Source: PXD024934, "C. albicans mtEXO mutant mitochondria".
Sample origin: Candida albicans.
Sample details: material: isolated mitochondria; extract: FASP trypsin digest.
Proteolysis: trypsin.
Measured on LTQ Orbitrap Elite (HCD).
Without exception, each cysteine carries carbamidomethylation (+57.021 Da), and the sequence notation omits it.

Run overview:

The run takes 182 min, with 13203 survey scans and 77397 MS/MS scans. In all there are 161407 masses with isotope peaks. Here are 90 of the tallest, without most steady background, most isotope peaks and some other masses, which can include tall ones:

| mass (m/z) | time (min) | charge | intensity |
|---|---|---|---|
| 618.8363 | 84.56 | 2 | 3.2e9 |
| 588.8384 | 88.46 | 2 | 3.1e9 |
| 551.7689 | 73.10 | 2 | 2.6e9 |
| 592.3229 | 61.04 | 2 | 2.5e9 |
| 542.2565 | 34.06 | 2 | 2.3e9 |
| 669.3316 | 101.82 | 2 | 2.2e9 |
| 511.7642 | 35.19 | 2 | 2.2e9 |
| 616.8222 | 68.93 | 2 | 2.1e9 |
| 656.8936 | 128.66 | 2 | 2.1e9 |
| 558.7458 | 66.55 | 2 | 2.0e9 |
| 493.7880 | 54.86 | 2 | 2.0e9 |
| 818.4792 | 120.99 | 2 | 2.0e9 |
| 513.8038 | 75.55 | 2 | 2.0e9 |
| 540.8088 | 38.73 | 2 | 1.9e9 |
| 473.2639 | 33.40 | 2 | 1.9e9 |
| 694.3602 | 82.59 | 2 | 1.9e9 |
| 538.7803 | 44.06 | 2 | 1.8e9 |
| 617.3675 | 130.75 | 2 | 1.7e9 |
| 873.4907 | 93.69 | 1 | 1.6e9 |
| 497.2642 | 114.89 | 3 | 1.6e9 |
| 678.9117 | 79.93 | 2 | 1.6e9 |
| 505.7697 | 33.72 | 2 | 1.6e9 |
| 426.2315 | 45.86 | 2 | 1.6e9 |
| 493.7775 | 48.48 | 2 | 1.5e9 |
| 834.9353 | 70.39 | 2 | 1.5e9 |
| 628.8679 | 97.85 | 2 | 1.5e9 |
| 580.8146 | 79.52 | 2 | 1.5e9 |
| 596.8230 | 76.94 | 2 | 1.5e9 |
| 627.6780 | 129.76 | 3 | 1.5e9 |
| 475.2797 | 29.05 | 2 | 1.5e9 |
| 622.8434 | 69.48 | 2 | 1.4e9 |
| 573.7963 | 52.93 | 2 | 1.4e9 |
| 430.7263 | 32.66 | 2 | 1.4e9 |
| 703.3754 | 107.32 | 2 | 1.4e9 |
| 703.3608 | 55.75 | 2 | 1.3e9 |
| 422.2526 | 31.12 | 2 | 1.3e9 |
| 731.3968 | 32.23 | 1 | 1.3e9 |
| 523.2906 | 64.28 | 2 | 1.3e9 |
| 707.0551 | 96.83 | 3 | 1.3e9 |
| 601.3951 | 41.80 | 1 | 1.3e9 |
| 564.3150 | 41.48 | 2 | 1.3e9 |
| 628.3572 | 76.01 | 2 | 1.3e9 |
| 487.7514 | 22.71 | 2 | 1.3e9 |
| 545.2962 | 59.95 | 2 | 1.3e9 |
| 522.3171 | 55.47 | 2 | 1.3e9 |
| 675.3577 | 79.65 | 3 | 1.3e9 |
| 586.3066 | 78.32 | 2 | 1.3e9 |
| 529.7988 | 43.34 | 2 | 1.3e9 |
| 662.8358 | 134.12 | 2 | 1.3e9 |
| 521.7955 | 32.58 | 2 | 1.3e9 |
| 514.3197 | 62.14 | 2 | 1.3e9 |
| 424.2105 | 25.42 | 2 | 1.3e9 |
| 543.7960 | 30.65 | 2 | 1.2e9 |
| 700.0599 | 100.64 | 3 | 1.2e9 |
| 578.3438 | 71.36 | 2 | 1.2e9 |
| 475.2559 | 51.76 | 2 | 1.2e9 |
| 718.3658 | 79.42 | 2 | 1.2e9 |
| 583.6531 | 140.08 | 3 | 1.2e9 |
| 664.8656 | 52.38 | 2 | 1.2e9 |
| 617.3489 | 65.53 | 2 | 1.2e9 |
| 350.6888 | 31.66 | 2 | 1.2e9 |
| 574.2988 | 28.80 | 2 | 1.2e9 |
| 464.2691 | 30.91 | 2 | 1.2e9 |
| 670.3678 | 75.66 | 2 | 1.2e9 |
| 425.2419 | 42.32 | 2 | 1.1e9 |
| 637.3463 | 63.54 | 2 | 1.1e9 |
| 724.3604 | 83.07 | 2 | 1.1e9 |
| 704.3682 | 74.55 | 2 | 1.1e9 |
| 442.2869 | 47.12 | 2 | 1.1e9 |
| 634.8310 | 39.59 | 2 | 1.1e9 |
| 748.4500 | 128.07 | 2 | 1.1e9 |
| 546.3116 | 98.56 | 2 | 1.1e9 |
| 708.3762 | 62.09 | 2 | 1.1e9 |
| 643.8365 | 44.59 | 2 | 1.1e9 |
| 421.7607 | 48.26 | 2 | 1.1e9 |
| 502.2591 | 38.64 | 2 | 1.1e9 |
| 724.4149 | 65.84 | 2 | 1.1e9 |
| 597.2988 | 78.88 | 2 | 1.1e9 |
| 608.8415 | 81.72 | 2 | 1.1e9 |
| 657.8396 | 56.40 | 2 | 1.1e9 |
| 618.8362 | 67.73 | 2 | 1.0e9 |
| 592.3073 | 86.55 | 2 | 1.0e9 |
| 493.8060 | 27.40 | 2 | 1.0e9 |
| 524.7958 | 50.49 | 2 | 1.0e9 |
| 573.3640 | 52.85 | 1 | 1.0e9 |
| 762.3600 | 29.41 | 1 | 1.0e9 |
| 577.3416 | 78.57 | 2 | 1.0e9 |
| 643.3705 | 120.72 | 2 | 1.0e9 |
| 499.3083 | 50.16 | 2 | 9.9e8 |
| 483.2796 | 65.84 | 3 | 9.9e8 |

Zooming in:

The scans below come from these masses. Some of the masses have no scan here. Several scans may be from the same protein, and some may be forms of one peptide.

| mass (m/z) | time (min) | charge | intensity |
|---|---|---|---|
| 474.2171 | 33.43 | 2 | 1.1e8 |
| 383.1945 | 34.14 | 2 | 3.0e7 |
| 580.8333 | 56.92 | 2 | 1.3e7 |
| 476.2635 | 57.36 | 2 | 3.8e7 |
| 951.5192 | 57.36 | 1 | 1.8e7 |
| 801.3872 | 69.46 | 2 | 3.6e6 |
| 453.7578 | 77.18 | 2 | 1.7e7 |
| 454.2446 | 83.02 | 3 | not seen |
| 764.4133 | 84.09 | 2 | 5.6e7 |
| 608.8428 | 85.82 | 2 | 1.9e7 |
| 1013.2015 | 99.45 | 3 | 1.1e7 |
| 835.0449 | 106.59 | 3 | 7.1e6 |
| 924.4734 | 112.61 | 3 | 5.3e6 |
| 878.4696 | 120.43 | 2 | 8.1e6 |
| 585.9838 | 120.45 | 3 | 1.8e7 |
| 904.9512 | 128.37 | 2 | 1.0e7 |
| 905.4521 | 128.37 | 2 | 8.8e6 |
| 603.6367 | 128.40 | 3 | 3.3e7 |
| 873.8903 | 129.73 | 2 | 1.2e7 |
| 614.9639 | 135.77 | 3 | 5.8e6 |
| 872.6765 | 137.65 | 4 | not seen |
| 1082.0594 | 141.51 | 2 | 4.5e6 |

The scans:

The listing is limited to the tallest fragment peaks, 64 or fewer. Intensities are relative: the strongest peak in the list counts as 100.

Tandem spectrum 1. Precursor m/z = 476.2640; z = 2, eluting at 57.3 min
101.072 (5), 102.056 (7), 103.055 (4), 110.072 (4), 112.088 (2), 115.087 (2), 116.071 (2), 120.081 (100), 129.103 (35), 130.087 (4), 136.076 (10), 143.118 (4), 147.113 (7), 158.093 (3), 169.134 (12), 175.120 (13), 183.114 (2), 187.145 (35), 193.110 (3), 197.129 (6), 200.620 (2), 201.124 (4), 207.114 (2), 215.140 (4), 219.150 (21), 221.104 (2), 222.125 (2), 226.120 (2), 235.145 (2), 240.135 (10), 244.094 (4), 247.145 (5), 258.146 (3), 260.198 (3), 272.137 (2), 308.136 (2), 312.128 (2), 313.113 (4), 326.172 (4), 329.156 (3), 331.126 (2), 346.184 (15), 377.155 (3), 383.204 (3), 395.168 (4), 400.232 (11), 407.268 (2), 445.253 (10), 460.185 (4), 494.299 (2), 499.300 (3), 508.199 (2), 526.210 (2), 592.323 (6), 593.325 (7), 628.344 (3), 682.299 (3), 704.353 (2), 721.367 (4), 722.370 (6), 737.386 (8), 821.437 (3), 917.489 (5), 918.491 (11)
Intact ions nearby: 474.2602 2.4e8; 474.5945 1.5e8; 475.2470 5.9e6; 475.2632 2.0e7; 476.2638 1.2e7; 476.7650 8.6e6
Assignments:
120.081 immonium F
129.103 y1-18
187.145 a2
737.386 y6
147.113 y1
102.056 immonium E
197.129 b2-18
130.087 y1-17
313.113 NES-18 internal
215.140 b2
260.198 y2
494.299 y4
331.126 NES internal
407.268 y3
Plausible peptides:
1) TLNESFIK (0.99)

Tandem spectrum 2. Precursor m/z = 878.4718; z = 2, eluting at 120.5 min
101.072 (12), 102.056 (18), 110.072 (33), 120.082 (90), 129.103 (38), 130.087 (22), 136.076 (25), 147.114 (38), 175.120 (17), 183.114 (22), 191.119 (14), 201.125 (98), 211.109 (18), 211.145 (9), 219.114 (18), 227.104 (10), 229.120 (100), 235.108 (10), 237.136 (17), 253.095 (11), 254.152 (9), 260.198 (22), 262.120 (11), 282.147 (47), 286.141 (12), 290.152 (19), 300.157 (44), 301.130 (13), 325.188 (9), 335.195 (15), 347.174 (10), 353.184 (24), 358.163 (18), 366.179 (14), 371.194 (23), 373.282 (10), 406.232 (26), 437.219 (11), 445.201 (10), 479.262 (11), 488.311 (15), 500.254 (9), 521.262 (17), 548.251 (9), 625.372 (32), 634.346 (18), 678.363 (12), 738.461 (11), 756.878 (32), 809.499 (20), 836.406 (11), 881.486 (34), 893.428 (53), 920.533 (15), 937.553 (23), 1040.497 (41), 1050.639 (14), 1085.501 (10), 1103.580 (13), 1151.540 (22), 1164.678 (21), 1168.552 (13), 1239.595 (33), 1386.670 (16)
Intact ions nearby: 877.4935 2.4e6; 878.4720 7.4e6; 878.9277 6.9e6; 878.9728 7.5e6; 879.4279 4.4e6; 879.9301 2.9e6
Assignments:
229.120 b2
201.125 a2
120.082 immonium F
147.114 y1
129.103 y1-18
110.072 immonium H
625.372 y5
937.553 y8
130.087 y1-17
260.198 y2
1164.678 y10
809.499 y7
211.109 b2-18
102.056 immonium E
358.163 b3
920.533 y8-17
488.311 y4
366.179 IHD internal
1050.639 y9
101.072 immonium Q
738.461 y6
479.262 IHDI internal
253.095 HD internal
262.120 FN internal
437.219 AIHD internal
235.108 SF internal
445.201 b4
373.282 y3
Plausible peptides:
1) VEESFNIQAIHDILK (0.99)

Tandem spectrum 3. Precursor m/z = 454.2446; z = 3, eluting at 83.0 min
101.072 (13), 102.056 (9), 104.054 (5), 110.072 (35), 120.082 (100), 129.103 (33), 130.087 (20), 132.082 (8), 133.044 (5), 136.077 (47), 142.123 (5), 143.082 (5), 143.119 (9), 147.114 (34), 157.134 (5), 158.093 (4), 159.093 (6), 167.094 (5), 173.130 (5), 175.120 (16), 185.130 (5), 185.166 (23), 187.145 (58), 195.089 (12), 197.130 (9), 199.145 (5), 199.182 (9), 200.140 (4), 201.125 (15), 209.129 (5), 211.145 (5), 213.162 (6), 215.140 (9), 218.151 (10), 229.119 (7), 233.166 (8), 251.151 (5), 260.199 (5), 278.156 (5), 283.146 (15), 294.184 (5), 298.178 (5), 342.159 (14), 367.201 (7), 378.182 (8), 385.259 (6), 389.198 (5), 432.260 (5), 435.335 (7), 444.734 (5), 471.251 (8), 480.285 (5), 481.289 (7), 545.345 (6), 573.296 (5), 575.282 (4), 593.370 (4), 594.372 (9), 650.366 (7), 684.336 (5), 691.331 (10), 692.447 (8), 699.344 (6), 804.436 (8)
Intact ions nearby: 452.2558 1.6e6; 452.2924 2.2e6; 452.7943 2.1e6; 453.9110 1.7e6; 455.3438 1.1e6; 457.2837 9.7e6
Assignments:
120.082 immonium F
187.145 a2
110.072 immonium H
147.114 y1
129.103 y1-18
130.087 y1-17
201.125 y2-17
342.159 FGH internal
195.089 GH internal
218.151 y2
215.140 b2
102.056 immonium E
197.130 b2-18
471.251 y8(2+)
378.182 y3
804.436 y7
185.130 LA internal
157.134 LA-28 internal
133.044 immonium C(cam)
251.151 HL internal
573.296 y10(2+)
167.094 GH-28 internal
200.140 y2-18
Plausible peptides:
1) TLFGHLAEICAK at M+1 (0.99)

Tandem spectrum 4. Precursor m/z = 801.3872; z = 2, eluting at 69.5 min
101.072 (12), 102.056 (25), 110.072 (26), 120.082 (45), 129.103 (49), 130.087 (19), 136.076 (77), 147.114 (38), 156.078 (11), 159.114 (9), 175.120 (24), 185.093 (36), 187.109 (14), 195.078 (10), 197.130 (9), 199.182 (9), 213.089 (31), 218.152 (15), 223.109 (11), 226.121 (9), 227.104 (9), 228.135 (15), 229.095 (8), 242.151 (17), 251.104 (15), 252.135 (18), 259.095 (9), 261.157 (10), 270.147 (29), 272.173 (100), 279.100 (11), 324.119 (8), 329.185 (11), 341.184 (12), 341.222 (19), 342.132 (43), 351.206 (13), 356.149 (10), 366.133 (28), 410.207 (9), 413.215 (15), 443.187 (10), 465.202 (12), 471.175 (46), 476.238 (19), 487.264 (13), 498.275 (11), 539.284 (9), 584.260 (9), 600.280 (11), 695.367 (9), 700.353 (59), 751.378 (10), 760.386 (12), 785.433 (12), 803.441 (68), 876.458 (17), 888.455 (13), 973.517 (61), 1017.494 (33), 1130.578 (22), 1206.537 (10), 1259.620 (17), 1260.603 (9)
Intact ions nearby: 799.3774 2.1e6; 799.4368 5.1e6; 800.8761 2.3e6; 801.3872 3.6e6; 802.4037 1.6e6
Assignments:
136.076 immonium Y
973.517 y9
129.103 y1-18
147.114 y1
130.087 y1-17
876.458 y8
187.109 b2
487.264 y9(2+)
465.202 b4
261.157 y2
159.114 a2
Plausible peptides:
1) VSYDYPPGNYAINK at M+1 (0.80)
2) something else (0.20)

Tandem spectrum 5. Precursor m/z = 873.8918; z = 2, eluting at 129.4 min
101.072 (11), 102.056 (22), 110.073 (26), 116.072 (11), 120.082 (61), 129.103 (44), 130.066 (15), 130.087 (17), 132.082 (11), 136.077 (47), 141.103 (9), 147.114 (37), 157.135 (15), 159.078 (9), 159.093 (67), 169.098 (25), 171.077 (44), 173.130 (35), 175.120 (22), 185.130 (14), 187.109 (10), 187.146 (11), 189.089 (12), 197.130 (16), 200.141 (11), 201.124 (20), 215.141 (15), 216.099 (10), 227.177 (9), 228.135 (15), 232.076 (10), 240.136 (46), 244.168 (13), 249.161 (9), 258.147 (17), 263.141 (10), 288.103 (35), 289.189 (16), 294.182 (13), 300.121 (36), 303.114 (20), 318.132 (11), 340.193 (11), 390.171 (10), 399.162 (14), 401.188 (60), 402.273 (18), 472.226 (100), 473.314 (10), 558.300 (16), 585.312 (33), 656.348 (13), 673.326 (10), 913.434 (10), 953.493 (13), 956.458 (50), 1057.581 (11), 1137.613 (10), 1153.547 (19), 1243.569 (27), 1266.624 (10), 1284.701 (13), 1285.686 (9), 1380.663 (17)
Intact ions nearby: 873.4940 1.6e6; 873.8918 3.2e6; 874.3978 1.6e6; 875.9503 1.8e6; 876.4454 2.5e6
Assignments:
159.093 immonium W
120.082 immonium F
956.458 y7
136.077 immonium Y
171.077 b2-18
129.103 y1-18
147.114 y1
300.121 b3-18
1243.569 y10
102.056 immonium E
130.087 y1-17
558.300 y4
294.182 y2
189.089 b2
318.132 b3
673.326 y5
Plausible peptides:
1) STEWGTEPWDTYFK (0.99)

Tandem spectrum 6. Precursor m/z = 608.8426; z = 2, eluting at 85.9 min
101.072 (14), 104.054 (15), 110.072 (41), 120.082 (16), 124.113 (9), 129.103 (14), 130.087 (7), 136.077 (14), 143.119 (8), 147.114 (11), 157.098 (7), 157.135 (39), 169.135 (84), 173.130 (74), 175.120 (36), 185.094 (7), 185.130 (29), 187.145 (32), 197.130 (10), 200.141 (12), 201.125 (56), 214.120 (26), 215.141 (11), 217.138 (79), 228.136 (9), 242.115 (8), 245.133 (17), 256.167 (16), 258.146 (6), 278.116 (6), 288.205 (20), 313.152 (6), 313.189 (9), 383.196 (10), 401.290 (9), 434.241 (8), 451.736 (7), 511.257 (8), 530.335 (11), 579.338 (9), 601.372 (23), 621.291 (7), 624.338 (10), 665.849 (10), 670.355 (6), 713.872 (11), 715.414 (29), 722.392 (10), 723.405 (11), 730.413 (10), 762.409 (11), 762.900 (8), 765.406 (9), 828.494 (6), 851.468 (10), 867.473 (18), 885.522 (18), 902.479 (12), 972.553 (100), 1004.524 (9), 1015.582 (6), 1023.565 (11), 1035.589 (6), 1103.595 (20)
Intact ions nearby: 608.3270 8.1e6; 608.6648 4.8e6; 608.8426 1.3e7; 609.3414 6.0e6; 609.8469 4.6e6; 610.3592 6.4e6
Assignments:
972.553 y9
217.138 a2
175.120 y1
715.414 y6
601.372 y5
1103.595 y10
288.205 y2
885.522 y8
245.133 b2
104.054 immonium M
530.335 y4
401.290 y3
828.494 y7
258.146 SGL internal
Plausible peptides:
1) IMSGLNAELIR (0.99)

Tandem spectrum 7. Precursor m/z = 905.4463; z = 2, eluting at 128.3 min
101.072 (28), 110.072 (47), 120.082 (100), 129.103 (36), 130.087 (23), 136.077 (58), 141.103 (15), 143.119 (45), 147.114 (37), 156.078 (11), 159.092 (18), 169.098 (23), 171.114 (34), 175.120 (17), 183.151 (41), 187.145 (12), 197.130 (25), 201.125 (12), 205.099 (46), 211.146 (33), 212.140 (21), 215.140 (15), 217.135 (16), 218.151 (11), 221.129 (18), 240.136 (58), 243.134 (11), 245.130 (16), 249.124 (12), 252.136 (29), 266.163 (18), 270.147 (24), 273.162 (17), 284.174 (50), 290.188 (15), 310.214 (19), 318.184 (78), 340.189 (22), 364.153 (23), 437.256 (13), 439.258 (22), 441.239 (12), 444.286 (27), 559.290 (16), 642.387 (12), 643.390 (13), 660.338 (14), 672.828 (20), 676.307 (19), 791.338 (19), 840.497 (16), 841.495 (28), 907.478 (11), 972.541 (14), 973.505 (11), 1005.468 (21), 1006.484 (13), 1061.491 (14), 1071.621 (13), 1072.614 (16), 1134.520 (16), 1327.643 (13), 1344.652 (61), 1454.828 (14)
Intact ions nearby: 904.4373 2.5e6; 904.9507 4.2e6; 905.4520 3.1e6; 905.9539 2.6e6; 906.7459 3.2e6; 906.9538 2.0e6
Assignments:
120.082 immonium F
318.184 b3
1344.652 y11
136.077 immonium Y
284.174 y2
110.072 immonium H
205.099 b2
147.114 y1
129.103 y1-18
130.087 y1-17
340.189 PLE internal
1005.468 y8
672.828 y11(2+)
676.307 y5
791.338 y6
266.163 y2-18
1134.520 y9
290.188 a3
441.239 PLET internal
Plausible peptides:
1) FGIFPLETIDNYDHK at M+1 (0.90)

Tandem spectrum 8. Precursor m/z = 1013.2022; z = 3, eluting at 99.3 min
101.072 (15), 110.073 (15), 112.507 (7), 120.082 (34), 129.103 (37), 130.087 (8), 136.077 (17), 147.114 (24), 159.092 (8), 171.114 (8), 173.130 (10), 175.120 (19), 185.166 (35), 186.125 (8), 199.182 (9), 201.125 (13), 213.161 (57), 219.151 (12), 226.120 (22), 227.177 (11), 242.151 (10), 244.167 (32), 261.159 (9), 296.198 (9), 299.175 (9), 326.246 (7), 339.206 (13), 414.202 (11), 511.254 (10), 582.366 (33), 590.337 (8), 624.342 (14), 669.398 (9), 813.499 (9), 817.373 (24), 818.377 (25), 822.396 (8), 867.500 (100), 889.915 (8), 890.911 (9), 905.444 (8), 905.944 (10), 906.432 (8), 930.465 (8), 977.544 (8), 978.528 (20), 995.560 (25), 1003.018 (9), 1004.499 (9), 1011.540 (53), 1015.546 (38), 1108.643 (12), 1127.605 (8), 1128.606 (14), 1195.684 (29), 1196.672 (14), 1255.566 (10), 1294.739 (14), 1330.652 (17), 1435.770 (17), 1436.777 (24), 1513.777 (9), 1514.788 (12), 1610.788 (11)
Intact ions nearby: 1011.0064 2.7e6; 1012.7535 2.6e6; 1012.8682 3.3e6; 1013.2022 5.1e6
Assignments:
867.500 y8
213.161 b2
129.103 y1-18
185.166 a2
582.366 y5
244.167 y2
1195.684 y11
995.560 y9
147.114 y1
978.528 y9-17
101.072 immonium Q
624.342 PTSPQL internal
1294.739 y12
339.206 IQP internal
1108.643 y10
414.202 LGQD internal
511.254 PTSPQ internal
299.175 LGQ internal
669.398 y6
130.087 y1-17
822.396 b16(2+)
977.544 y9-18
326.246 b3
Plausible peptides:
1) VLLGQDVDAESKDESGVVSIQPTSPQLPK at M+1 (0.90)

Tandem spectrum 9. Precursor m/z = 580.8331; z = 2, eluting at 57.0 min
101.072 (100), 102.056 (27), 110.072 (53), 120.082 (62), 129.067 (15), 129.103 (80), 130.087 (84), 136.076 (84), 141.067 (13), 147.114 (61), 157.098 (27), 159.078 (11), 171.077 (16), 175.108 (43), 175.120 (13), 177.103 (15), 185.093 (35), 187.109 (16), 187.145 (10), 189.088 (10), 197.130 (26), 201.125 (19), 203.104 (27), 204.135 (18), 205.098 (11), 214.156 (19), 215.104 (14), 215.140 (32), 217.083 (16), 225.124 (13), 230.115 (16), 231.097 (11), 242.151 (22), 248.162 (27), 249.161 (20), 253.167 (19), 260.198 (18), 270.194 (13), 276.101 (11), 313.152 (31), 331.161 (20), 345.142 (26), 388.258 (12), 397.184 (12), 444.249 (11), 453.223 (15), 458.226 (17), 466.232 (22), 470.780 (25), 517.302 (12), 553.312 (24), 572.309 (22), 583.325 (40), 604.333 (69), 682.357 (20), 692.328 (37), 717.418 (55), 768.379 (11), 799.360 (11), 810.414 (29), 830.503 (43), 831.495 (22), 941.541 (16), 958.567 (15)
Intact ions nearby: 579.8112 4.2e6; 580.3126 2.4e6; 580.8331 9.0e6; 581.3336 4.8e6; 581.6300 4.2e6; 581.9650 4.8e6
Assignments:
101.072 immonium Q
130.087 y1-17
129.103 y1-18
604.333 y5
147.114 y1
717.418 y6
830.503 y7
175.108 a2
185.093 b2-18
313.152 b3-18
102.056 immonium E
203.104 b2
345.142 SEQ internal
470.780 y8-18(2+)
331.161 b3
260.198 y2
458.226 ISEQ internal
941.541 y8-17
958.567 y8
517.302 y4
388.258 y3
444.249 b4
Plausible peptides:
1) TTQLISEQLK (0.99)

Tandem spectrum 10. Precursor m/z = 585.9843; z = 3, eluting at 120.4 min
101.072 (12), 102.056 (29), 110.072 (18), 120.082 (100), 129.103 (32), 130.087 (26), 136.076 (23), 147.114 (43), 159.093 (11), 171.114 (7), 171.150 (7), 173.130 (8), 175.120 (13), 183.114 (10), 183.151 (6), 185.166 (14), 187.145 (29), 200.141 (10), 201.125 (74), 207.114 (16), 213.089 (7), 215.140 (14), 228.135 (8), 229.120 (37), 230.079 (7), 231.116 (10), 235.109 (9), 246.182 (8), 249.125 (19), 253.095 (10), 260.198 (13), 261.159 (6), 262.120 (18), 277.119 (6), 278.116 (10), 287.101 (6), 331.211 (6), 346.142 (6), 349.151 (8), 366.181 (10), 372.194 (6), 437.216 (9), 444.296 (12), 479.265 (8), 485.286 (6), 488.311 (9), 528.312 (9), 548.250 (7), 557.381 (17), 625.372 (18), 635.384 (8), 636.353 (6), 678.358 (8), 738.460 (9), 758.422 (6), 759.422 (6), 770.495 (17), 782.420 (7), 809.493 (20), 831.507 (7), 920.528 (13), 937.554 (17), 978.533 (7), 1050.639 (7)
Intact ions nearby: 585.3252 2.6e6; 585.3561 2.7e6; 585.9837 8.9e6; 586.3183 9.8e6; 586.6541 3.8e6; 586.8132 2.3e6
The same neutral mass as scan 2, in a different charge state and at about the same time. Recurring here: that scan's y1, y2, y4, y5, y6, y7, y8 and y9.
Assignments:
120.082 immonium F
201.125 a2
147.114 y1
229.120 b2
129.103 y1-18
102.056 immonium E
187.145 y3(2+)
130.087 y1-17
809.493 y7
110.072 immonium H
262.120 FN internal
625.372 y5
937.554 y8
207.114 SF-28 internal
260.198 y2
920.528 y8-17
101.072 immonium Q
253.095 HD internal
200.141 NI-28 internal
366.181 IHD internal
738.460 y6
235.109 SF internal
437.216 AIHD internal
488.311 y4
479.265 IHDI internal
228.135 NI internal
349.151 SFN internal
1050.639 y9
Plausible peptides:
1) VEESFNIQAIHDILK (0.99)

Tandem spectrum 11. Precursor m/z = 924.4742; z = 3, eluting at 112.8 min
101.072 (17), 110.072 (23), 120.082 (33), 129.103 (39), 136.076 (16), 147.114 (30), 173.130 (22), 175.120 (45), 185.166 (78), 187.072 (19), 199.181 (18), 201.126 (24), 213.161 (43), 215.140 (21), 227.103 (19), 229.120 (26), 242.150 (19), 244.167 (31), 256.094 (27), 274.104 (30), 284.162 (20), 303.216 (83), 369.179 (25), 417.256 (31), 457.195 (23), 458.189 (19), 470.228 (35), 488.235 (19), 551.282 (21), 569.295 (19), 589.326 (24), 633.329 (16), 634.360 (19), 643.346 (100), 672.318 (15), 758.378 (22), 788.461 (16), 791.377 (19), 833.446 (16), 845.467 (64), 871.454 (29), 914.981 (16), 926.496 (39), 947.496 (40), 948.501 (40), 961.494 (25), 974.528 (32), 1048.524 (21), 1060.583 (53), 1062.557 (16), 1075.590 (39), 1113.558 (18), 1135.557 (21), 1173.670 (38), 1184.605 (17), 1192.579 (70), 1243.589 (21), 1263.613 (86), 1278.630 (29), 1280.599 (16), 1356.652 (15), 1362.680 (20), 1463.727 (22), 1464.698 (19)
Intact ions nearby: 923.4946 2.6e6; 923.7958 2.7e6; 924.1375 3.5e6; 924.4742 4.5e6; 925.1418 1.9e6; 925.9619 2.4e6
Assignments:
643.346 y5
845.467 b8
175.120 y1
871.454 y7
110.072 immonium H
758.378 y6
1243.589 y10
101.072 immonium Q
Plausible peptides:
1) NPHIVQGVPETEIIDQEIDPEEIR at M+1 (0.90)

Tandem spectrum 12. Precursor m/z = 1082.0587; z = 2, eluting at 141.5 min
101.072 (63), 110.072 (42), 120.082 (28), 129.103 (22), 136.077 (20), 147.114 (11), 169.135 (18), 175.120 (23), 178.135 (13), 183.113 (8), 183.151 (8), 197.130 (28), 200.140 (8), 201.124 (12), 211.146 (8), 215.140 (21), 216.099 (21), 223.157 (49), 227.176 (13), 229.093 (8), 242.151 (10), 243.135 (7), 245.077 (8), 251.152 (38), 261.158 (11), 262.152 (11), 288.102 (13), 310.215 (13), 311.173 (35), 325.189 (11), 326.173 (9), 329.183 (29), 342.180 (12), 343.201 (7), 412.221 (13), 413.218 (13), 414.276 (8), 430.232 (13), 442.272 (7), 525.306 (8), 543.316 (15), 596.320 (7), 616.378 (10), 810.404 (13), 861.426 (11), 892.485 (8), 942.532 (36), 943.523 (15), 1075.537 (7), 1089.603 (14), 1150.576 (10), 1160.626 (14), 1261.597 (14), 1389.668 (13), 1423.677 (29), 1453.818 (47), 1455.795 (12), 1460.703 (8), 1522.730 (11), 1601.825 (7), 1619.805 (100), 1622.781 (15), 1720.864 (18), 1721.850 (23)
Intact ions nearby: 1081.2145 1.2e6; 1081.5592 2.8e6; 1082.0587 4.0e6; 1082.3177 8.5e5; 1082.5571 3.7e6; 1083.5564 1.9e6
Assignments:
1619.805 y14
101.072 immonium Q
311.173 b3-18
329.183 b3
1423.677 y12
120.082 immonium F
175.120 y1
1720.864 y15
543.316 b5
1261.597 y10-18
430.232 SQIT internal
810.404 y14(2+)
201.124 b2
262.152 y2
325.189 QIT-18 internal
1522.730 y13
1150.576 y9
616.378 y5
892.485 y7
183.113 b2-18
414.276 a4
525.306 b5-18
343.201 QIT internal
442.272 b4
Plausible peptides:
1) LSQITPVGSEEEFEQLLSR at M+1 (0.90)

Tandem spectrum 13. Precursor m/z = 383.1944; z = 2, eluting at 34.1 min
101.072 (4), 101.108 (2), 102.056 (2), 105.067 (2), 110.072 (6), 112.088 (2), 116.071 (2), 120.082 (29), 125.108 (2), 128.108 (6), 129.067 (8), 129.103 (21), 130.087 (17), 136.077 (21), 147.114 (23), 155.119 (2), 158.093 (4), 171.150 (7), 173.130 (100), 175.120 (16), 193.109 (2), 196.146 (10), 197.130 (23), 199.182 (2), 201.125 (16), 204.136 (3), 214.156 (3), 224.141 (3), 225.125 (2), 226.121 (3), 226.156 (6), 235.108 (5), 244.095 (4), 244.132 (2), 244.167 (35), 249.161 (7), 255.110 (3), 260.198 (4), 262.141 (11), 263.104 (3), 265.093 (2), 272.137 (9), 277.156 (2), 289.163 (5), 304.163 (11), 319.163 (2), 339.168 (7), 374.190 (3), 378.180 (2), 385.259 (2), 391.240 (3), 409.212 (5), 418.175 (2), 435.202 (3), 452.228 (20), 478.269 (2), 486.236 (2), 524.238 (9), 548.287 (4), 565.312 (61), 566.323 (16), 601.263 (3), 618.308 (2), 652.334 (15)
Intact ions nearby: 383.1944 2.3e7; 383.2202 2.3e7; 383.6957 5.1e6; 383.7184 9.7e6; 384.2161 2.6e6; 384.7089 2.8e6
Assignments:
120.082 immonium F
147.114 y1
129.103 y1-18
130.087 y1-17
272.137 y5-18(2+)
601.263 b6-18
374.190 prec-18(2+)
204.136 y2
319.163 y3
101.108 immonium K
618.308 y6
102.056 immonium E
Plausible peptides:
1) FGELDGK (0.50)
2) something else (0.50)

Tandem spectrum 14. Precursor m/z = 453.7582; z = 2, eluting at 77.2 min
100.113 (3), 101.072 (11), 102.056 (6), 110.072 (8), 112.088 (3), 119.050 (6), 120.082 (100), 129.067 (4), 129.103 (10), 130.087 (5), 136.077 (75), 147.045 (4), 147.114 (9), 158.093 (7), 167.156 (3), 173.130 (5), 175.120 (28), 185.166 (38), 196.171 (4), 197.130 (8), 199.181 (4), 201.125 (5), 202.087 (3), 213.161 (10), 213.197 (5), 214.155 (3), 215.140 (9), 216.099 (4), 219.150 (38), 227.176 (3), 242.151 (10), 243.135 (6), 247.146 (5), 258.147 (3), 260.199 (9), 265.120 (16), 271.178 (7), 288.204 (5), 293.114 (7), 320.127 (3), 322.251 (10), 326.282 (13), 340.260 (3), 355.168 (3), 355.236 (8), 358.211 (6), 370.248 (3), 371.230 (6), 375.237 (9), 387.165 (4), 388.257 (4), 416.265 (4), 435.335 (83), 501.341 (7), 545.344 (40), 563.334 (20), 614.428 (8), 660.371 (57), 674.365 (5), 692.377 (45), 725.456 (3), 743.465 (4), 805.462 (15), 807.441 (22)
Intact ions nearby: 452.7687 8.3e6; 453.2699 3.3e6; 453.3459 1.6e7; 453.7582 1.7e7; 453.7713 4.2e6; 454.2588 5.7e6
Assignments:
120.082 immonium F
660.371 y6
545.344 y5
219.150 a2
175.120 y1
807.441 y7
375.237 y3
158.093 y1-17
271.178 y2-17
358.211 y3-17
371.230 GISL internal
247.146 b2
288.204 y2
320.127 FDG internal
258.147 GIS internal
112.088 immonium R-17
Plausible peptides:
1) VFDGISLR (0.99)
Another precursor seems to contribute: VLEFQIR, 2+, precursor 452.77. Ions: b2 213.161, y3 416.265, y4 563.334, y5 692.377, y6 805.462

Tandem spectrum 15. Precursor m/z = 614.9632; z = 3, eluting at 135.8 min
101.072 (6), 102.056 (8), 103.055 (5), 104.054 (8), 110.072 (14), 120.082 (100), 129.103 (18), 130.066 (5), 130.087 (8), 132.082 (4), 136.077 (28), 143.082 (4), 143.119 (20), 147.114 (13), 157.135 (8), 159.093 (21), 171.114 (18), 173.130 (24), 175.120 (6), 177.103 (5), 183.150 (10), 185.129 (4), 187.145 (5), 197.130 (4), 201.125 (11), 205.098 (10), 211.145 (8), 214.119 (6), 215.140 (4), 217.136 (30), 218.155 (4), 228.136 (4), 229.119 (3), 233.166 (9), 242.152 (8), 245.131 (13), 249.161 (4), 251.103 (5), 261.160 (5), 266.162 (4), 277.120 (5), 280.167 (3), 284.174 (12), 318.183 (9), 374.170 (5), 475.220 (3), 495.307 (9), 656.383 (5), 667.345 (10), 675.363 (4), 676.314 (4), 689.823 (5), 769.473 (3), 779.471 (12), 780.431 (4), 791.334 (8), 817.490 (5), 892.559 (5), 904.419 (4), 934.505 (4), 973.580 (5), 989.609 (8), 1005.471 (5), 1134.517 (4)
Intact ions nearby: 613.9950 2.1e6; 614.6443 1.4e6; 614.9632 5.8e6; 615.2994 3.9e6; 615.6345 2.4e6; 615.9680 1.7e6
Assignments:
120.082 immonium F
136.077 immonium Y
129.103 y1-18
110.072 immonium H
147.114 y1
284.174 y2
205.098 b2
318.183 b3
102.056 immonium E
130.087 y1-17
791.334 y6
1005.471 y8
689.823 y11(2+)
177.103 a2
266.162 y2-18
1134.517 y9
676.314 y5
904.419 y7
475.220 PFET internal
Plausible peptides:
1) FGIFPFETIDNYDHK (0.99)

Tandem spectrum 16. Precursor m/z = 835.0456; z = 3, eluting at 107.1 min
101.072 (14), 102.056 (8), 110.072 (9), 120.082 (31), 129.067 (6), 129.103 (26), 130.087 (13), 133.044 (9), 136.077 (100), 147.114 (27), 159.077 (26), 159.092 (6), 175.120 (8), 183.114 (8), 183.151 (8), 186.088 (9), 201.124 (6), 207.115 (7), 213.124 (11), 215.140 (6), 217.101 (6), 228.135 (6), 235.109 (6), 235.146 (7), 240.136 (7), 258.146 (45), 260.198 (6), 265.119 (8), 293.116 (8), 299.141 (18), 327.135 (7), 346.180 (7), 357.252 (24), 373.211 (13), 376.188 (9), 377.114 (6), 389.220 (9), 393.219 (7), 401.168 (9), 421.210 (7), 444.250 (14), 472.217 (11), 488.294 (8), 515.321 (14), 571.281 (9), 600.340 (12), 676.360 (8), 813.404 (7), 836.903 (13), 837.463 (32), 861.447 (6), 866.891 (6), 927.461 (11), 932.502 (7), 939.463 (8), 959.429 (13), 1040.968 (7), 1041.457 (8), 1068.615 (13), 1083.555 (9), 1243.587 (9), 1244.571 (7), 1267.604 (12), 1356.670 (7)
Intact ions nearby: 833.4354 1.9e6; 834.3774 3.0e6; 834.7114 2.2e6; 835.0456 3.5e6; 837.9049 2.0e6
Assignments: no ion series assigned
Plausible peptides: no reliable match

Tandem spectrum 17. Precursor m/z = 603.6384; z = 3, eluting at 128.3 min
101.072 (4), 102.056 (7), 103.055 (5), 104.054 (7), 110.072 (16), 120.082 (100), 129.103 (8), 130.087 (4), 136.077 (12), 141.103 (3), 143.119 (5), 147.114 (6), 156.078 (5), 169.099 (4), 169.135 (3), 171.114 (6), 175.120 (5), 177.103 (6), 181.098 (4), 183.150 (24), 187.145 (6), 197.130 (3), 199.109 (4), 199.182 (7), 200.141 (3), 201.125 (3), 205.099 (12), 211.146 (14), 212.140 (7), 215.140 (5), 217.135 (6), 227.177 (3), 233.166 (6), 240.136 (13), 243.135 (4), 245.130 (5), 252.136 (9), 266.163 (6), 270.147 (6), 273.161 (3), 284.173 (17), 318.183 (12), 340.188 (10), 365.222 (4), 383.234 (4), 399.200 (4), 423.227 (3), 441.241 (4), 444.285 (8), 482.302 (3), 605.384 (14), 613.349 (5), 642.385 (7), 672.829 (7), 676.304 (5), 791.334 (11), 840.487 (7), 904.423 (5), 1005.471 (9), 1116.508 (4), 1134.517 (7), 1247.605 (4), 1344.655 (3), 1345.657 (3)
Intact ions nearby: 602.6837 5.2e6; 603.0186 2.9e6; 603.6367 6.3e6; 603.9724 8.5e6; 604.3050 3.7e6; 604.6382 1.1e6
Assignments:
120.082 immonium F
183.150 PL-28 internal
284.173 y2
110.072 immonium H
211.146 PL internal
205.099 b2
136.077 immonium Y
318.183 b3
791.334 y6
340.188 PLE internal
1005.471 y8
129.103 y1-18
672.829 y11(2+)
1134.517 y9
102.056 immonium E
187.145 TI-28 internal
147.114 y1
266.163 y2-18
171.114 GI internal
177.103 a2
217.135 FP-28 internal
215.140 TI internal
904.423 y7
245.130 FP internal
143.119 GI-28 internal
676.304 y5
1247.605 y10
399.200 y3
441.241 PLET internal
130.087 y1-17
1116.508 y9-18
243.135 LE internal
197.130 TI-18 internal
1345.657 y11 iso1
1344.655 y11
Plausible peptides:
1) FGIFPLETIDNYDHK (0.99)

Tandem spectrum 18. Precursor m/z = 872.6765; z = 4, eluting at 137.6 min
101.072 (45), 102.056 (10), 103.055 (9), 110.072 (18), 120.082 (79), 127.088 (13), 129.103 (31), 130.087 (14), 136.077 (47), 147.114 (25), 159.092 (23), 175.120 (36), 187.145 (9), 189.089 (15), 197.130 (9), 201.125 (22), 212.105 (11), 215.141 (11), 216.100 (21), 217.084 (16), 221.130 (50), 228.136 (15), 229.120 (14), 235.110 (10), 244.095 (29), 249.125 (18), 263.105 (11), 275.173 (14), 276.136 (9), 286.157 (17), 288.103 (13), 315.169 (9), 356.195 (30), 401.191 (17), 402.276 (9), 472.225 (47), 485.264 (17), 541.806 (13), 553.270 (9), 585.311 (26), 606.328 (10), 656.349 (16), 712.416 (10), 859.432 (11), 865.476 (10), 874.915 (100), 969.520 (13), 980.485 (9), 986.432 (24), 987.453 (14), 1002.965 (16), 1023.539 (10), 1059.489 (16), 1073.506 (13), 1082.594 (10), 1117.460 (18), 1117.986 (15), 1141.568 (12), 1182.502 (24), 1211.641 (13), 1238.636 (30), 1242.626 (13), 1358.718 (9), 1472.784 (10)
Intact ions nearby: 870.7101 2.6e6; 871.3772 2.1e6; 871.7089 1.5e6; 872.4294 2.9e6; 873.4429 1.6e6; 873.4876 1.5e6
Assignments:
120.082 immonium F
136.077 immonium Y
101.072 immonium Q
175.120 y1
1238.636 y10
159.092 immonium W
110.072 immonium H
217.084 b2
189.089 a2
859.432 y14(2+)
235.110 y4-17(2+)
102.056 immonium E
712.416 y6
Plausible peptides:
1) SEQDFDITNYDIIITHNEVPNWELLHSSR at M+2 (0.55)
2) something else (0.45)

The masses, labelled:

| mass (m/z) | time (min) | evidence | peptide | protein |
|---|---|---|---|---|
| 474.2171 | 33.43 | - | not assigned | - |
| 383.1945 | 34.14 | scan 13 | FGELDGK (uncertain) | Mannosyltransferase (A0A8H6F425), if the peptide is right |
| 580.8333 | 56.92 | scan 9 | TTQLISEQLK | Protein GVP36 (Q59WJ7) |
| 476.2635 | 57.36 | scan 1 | TLNESFIK | Protein GVP36 (Q59WJ7) |
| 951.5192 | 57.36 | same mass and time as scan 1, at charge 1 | TLNESFIK | Protein GVP36 (Q59WJ7) |
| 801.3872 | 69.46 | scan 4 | VSYDYPPGNYAINK at M+1 (uncertain) | Protein GVP36 (Q59WJ7), if the peptide is right |
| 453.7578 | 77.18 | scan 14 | VFDGISLR | Mannosyltransferase (A0A8H6F425) |
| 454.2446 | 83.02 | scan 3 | TLFGHLAEICAK at M+1 | Protein GVP36 (Q59WJ7) |
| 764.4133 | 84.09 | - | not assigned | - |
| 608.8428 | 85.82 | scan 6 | IMSGLNAELIR | Protein GVP36 (Q59WJ7) |
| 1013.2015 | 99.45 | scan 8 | VLLGQDVDAESKDESGVVSIQPTSPQLPK at M+1 | Protein GVP36 (Q59WJ7) |
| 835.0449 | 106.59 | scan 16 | not assigned | - |
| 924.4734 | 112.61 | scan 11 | NPHIVQGVPETEIIDQEIDPEEIR at M+1 | Mannosyltransferase (A0A8H6F425) |
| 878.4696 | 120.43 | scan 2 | VEESFNIQAIHDILK | Mannosyltransferase (A0A8H6F425) |
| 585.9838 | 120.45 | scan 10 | VEESFNIQAIHDILK | Mannosyltransferase (A0A8H6F425) |
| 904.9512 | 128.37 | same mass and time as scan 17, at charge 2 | FGIFPLETIDNYDHK | a variant or close relative of Mannosyltransferase (A0A8H6F425) |
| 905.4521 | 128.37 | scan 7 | FGIFPLETIDNYDHK at M+1 | a variant or close relative of Mannosyltransferase (A0A8H6F425) |
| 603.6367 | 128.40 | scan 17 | FGIFPLETIDNYDHK | a variant or close relative of Mannosyltransferase (A0A8H6F425) |
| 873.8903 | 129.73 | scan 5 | STEWGTEPWDTYFK | Mannosyltransferase (A0A8H6F425) |
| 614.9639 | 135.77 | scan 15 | FGIFPFETIDNYDHK | Mannosyltransferase (A0A8H6F425) |
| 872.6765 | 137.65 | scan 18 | SEQDFDITNYDIIITHNEVPNWELLHSSR at M+2 (uncertain) | Mannosyltransferase (A0A8H6F425), if the peptide is right |
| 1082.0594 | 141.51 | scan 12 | LSQITPVGSEEEFEQLLSR at M+1 | - |

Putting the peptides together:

- Scans 1, 3, 6, 8 and 9: 5 peptides of Protein GVP36 (CAALFM_C111120CA, Q59WJ7). These scans cover residues 45-54, 146-186 and 223-241 of its 342 residues. Scan 4 may belong here too.
- Scans 2, 5, 7, 10, 11, 14, 15 and 17: 6 peptides of Mannosyltransferase (FOB64_002178, A0A8H6F425) or of its close relatives. Scans 13 and 18 may belong here too.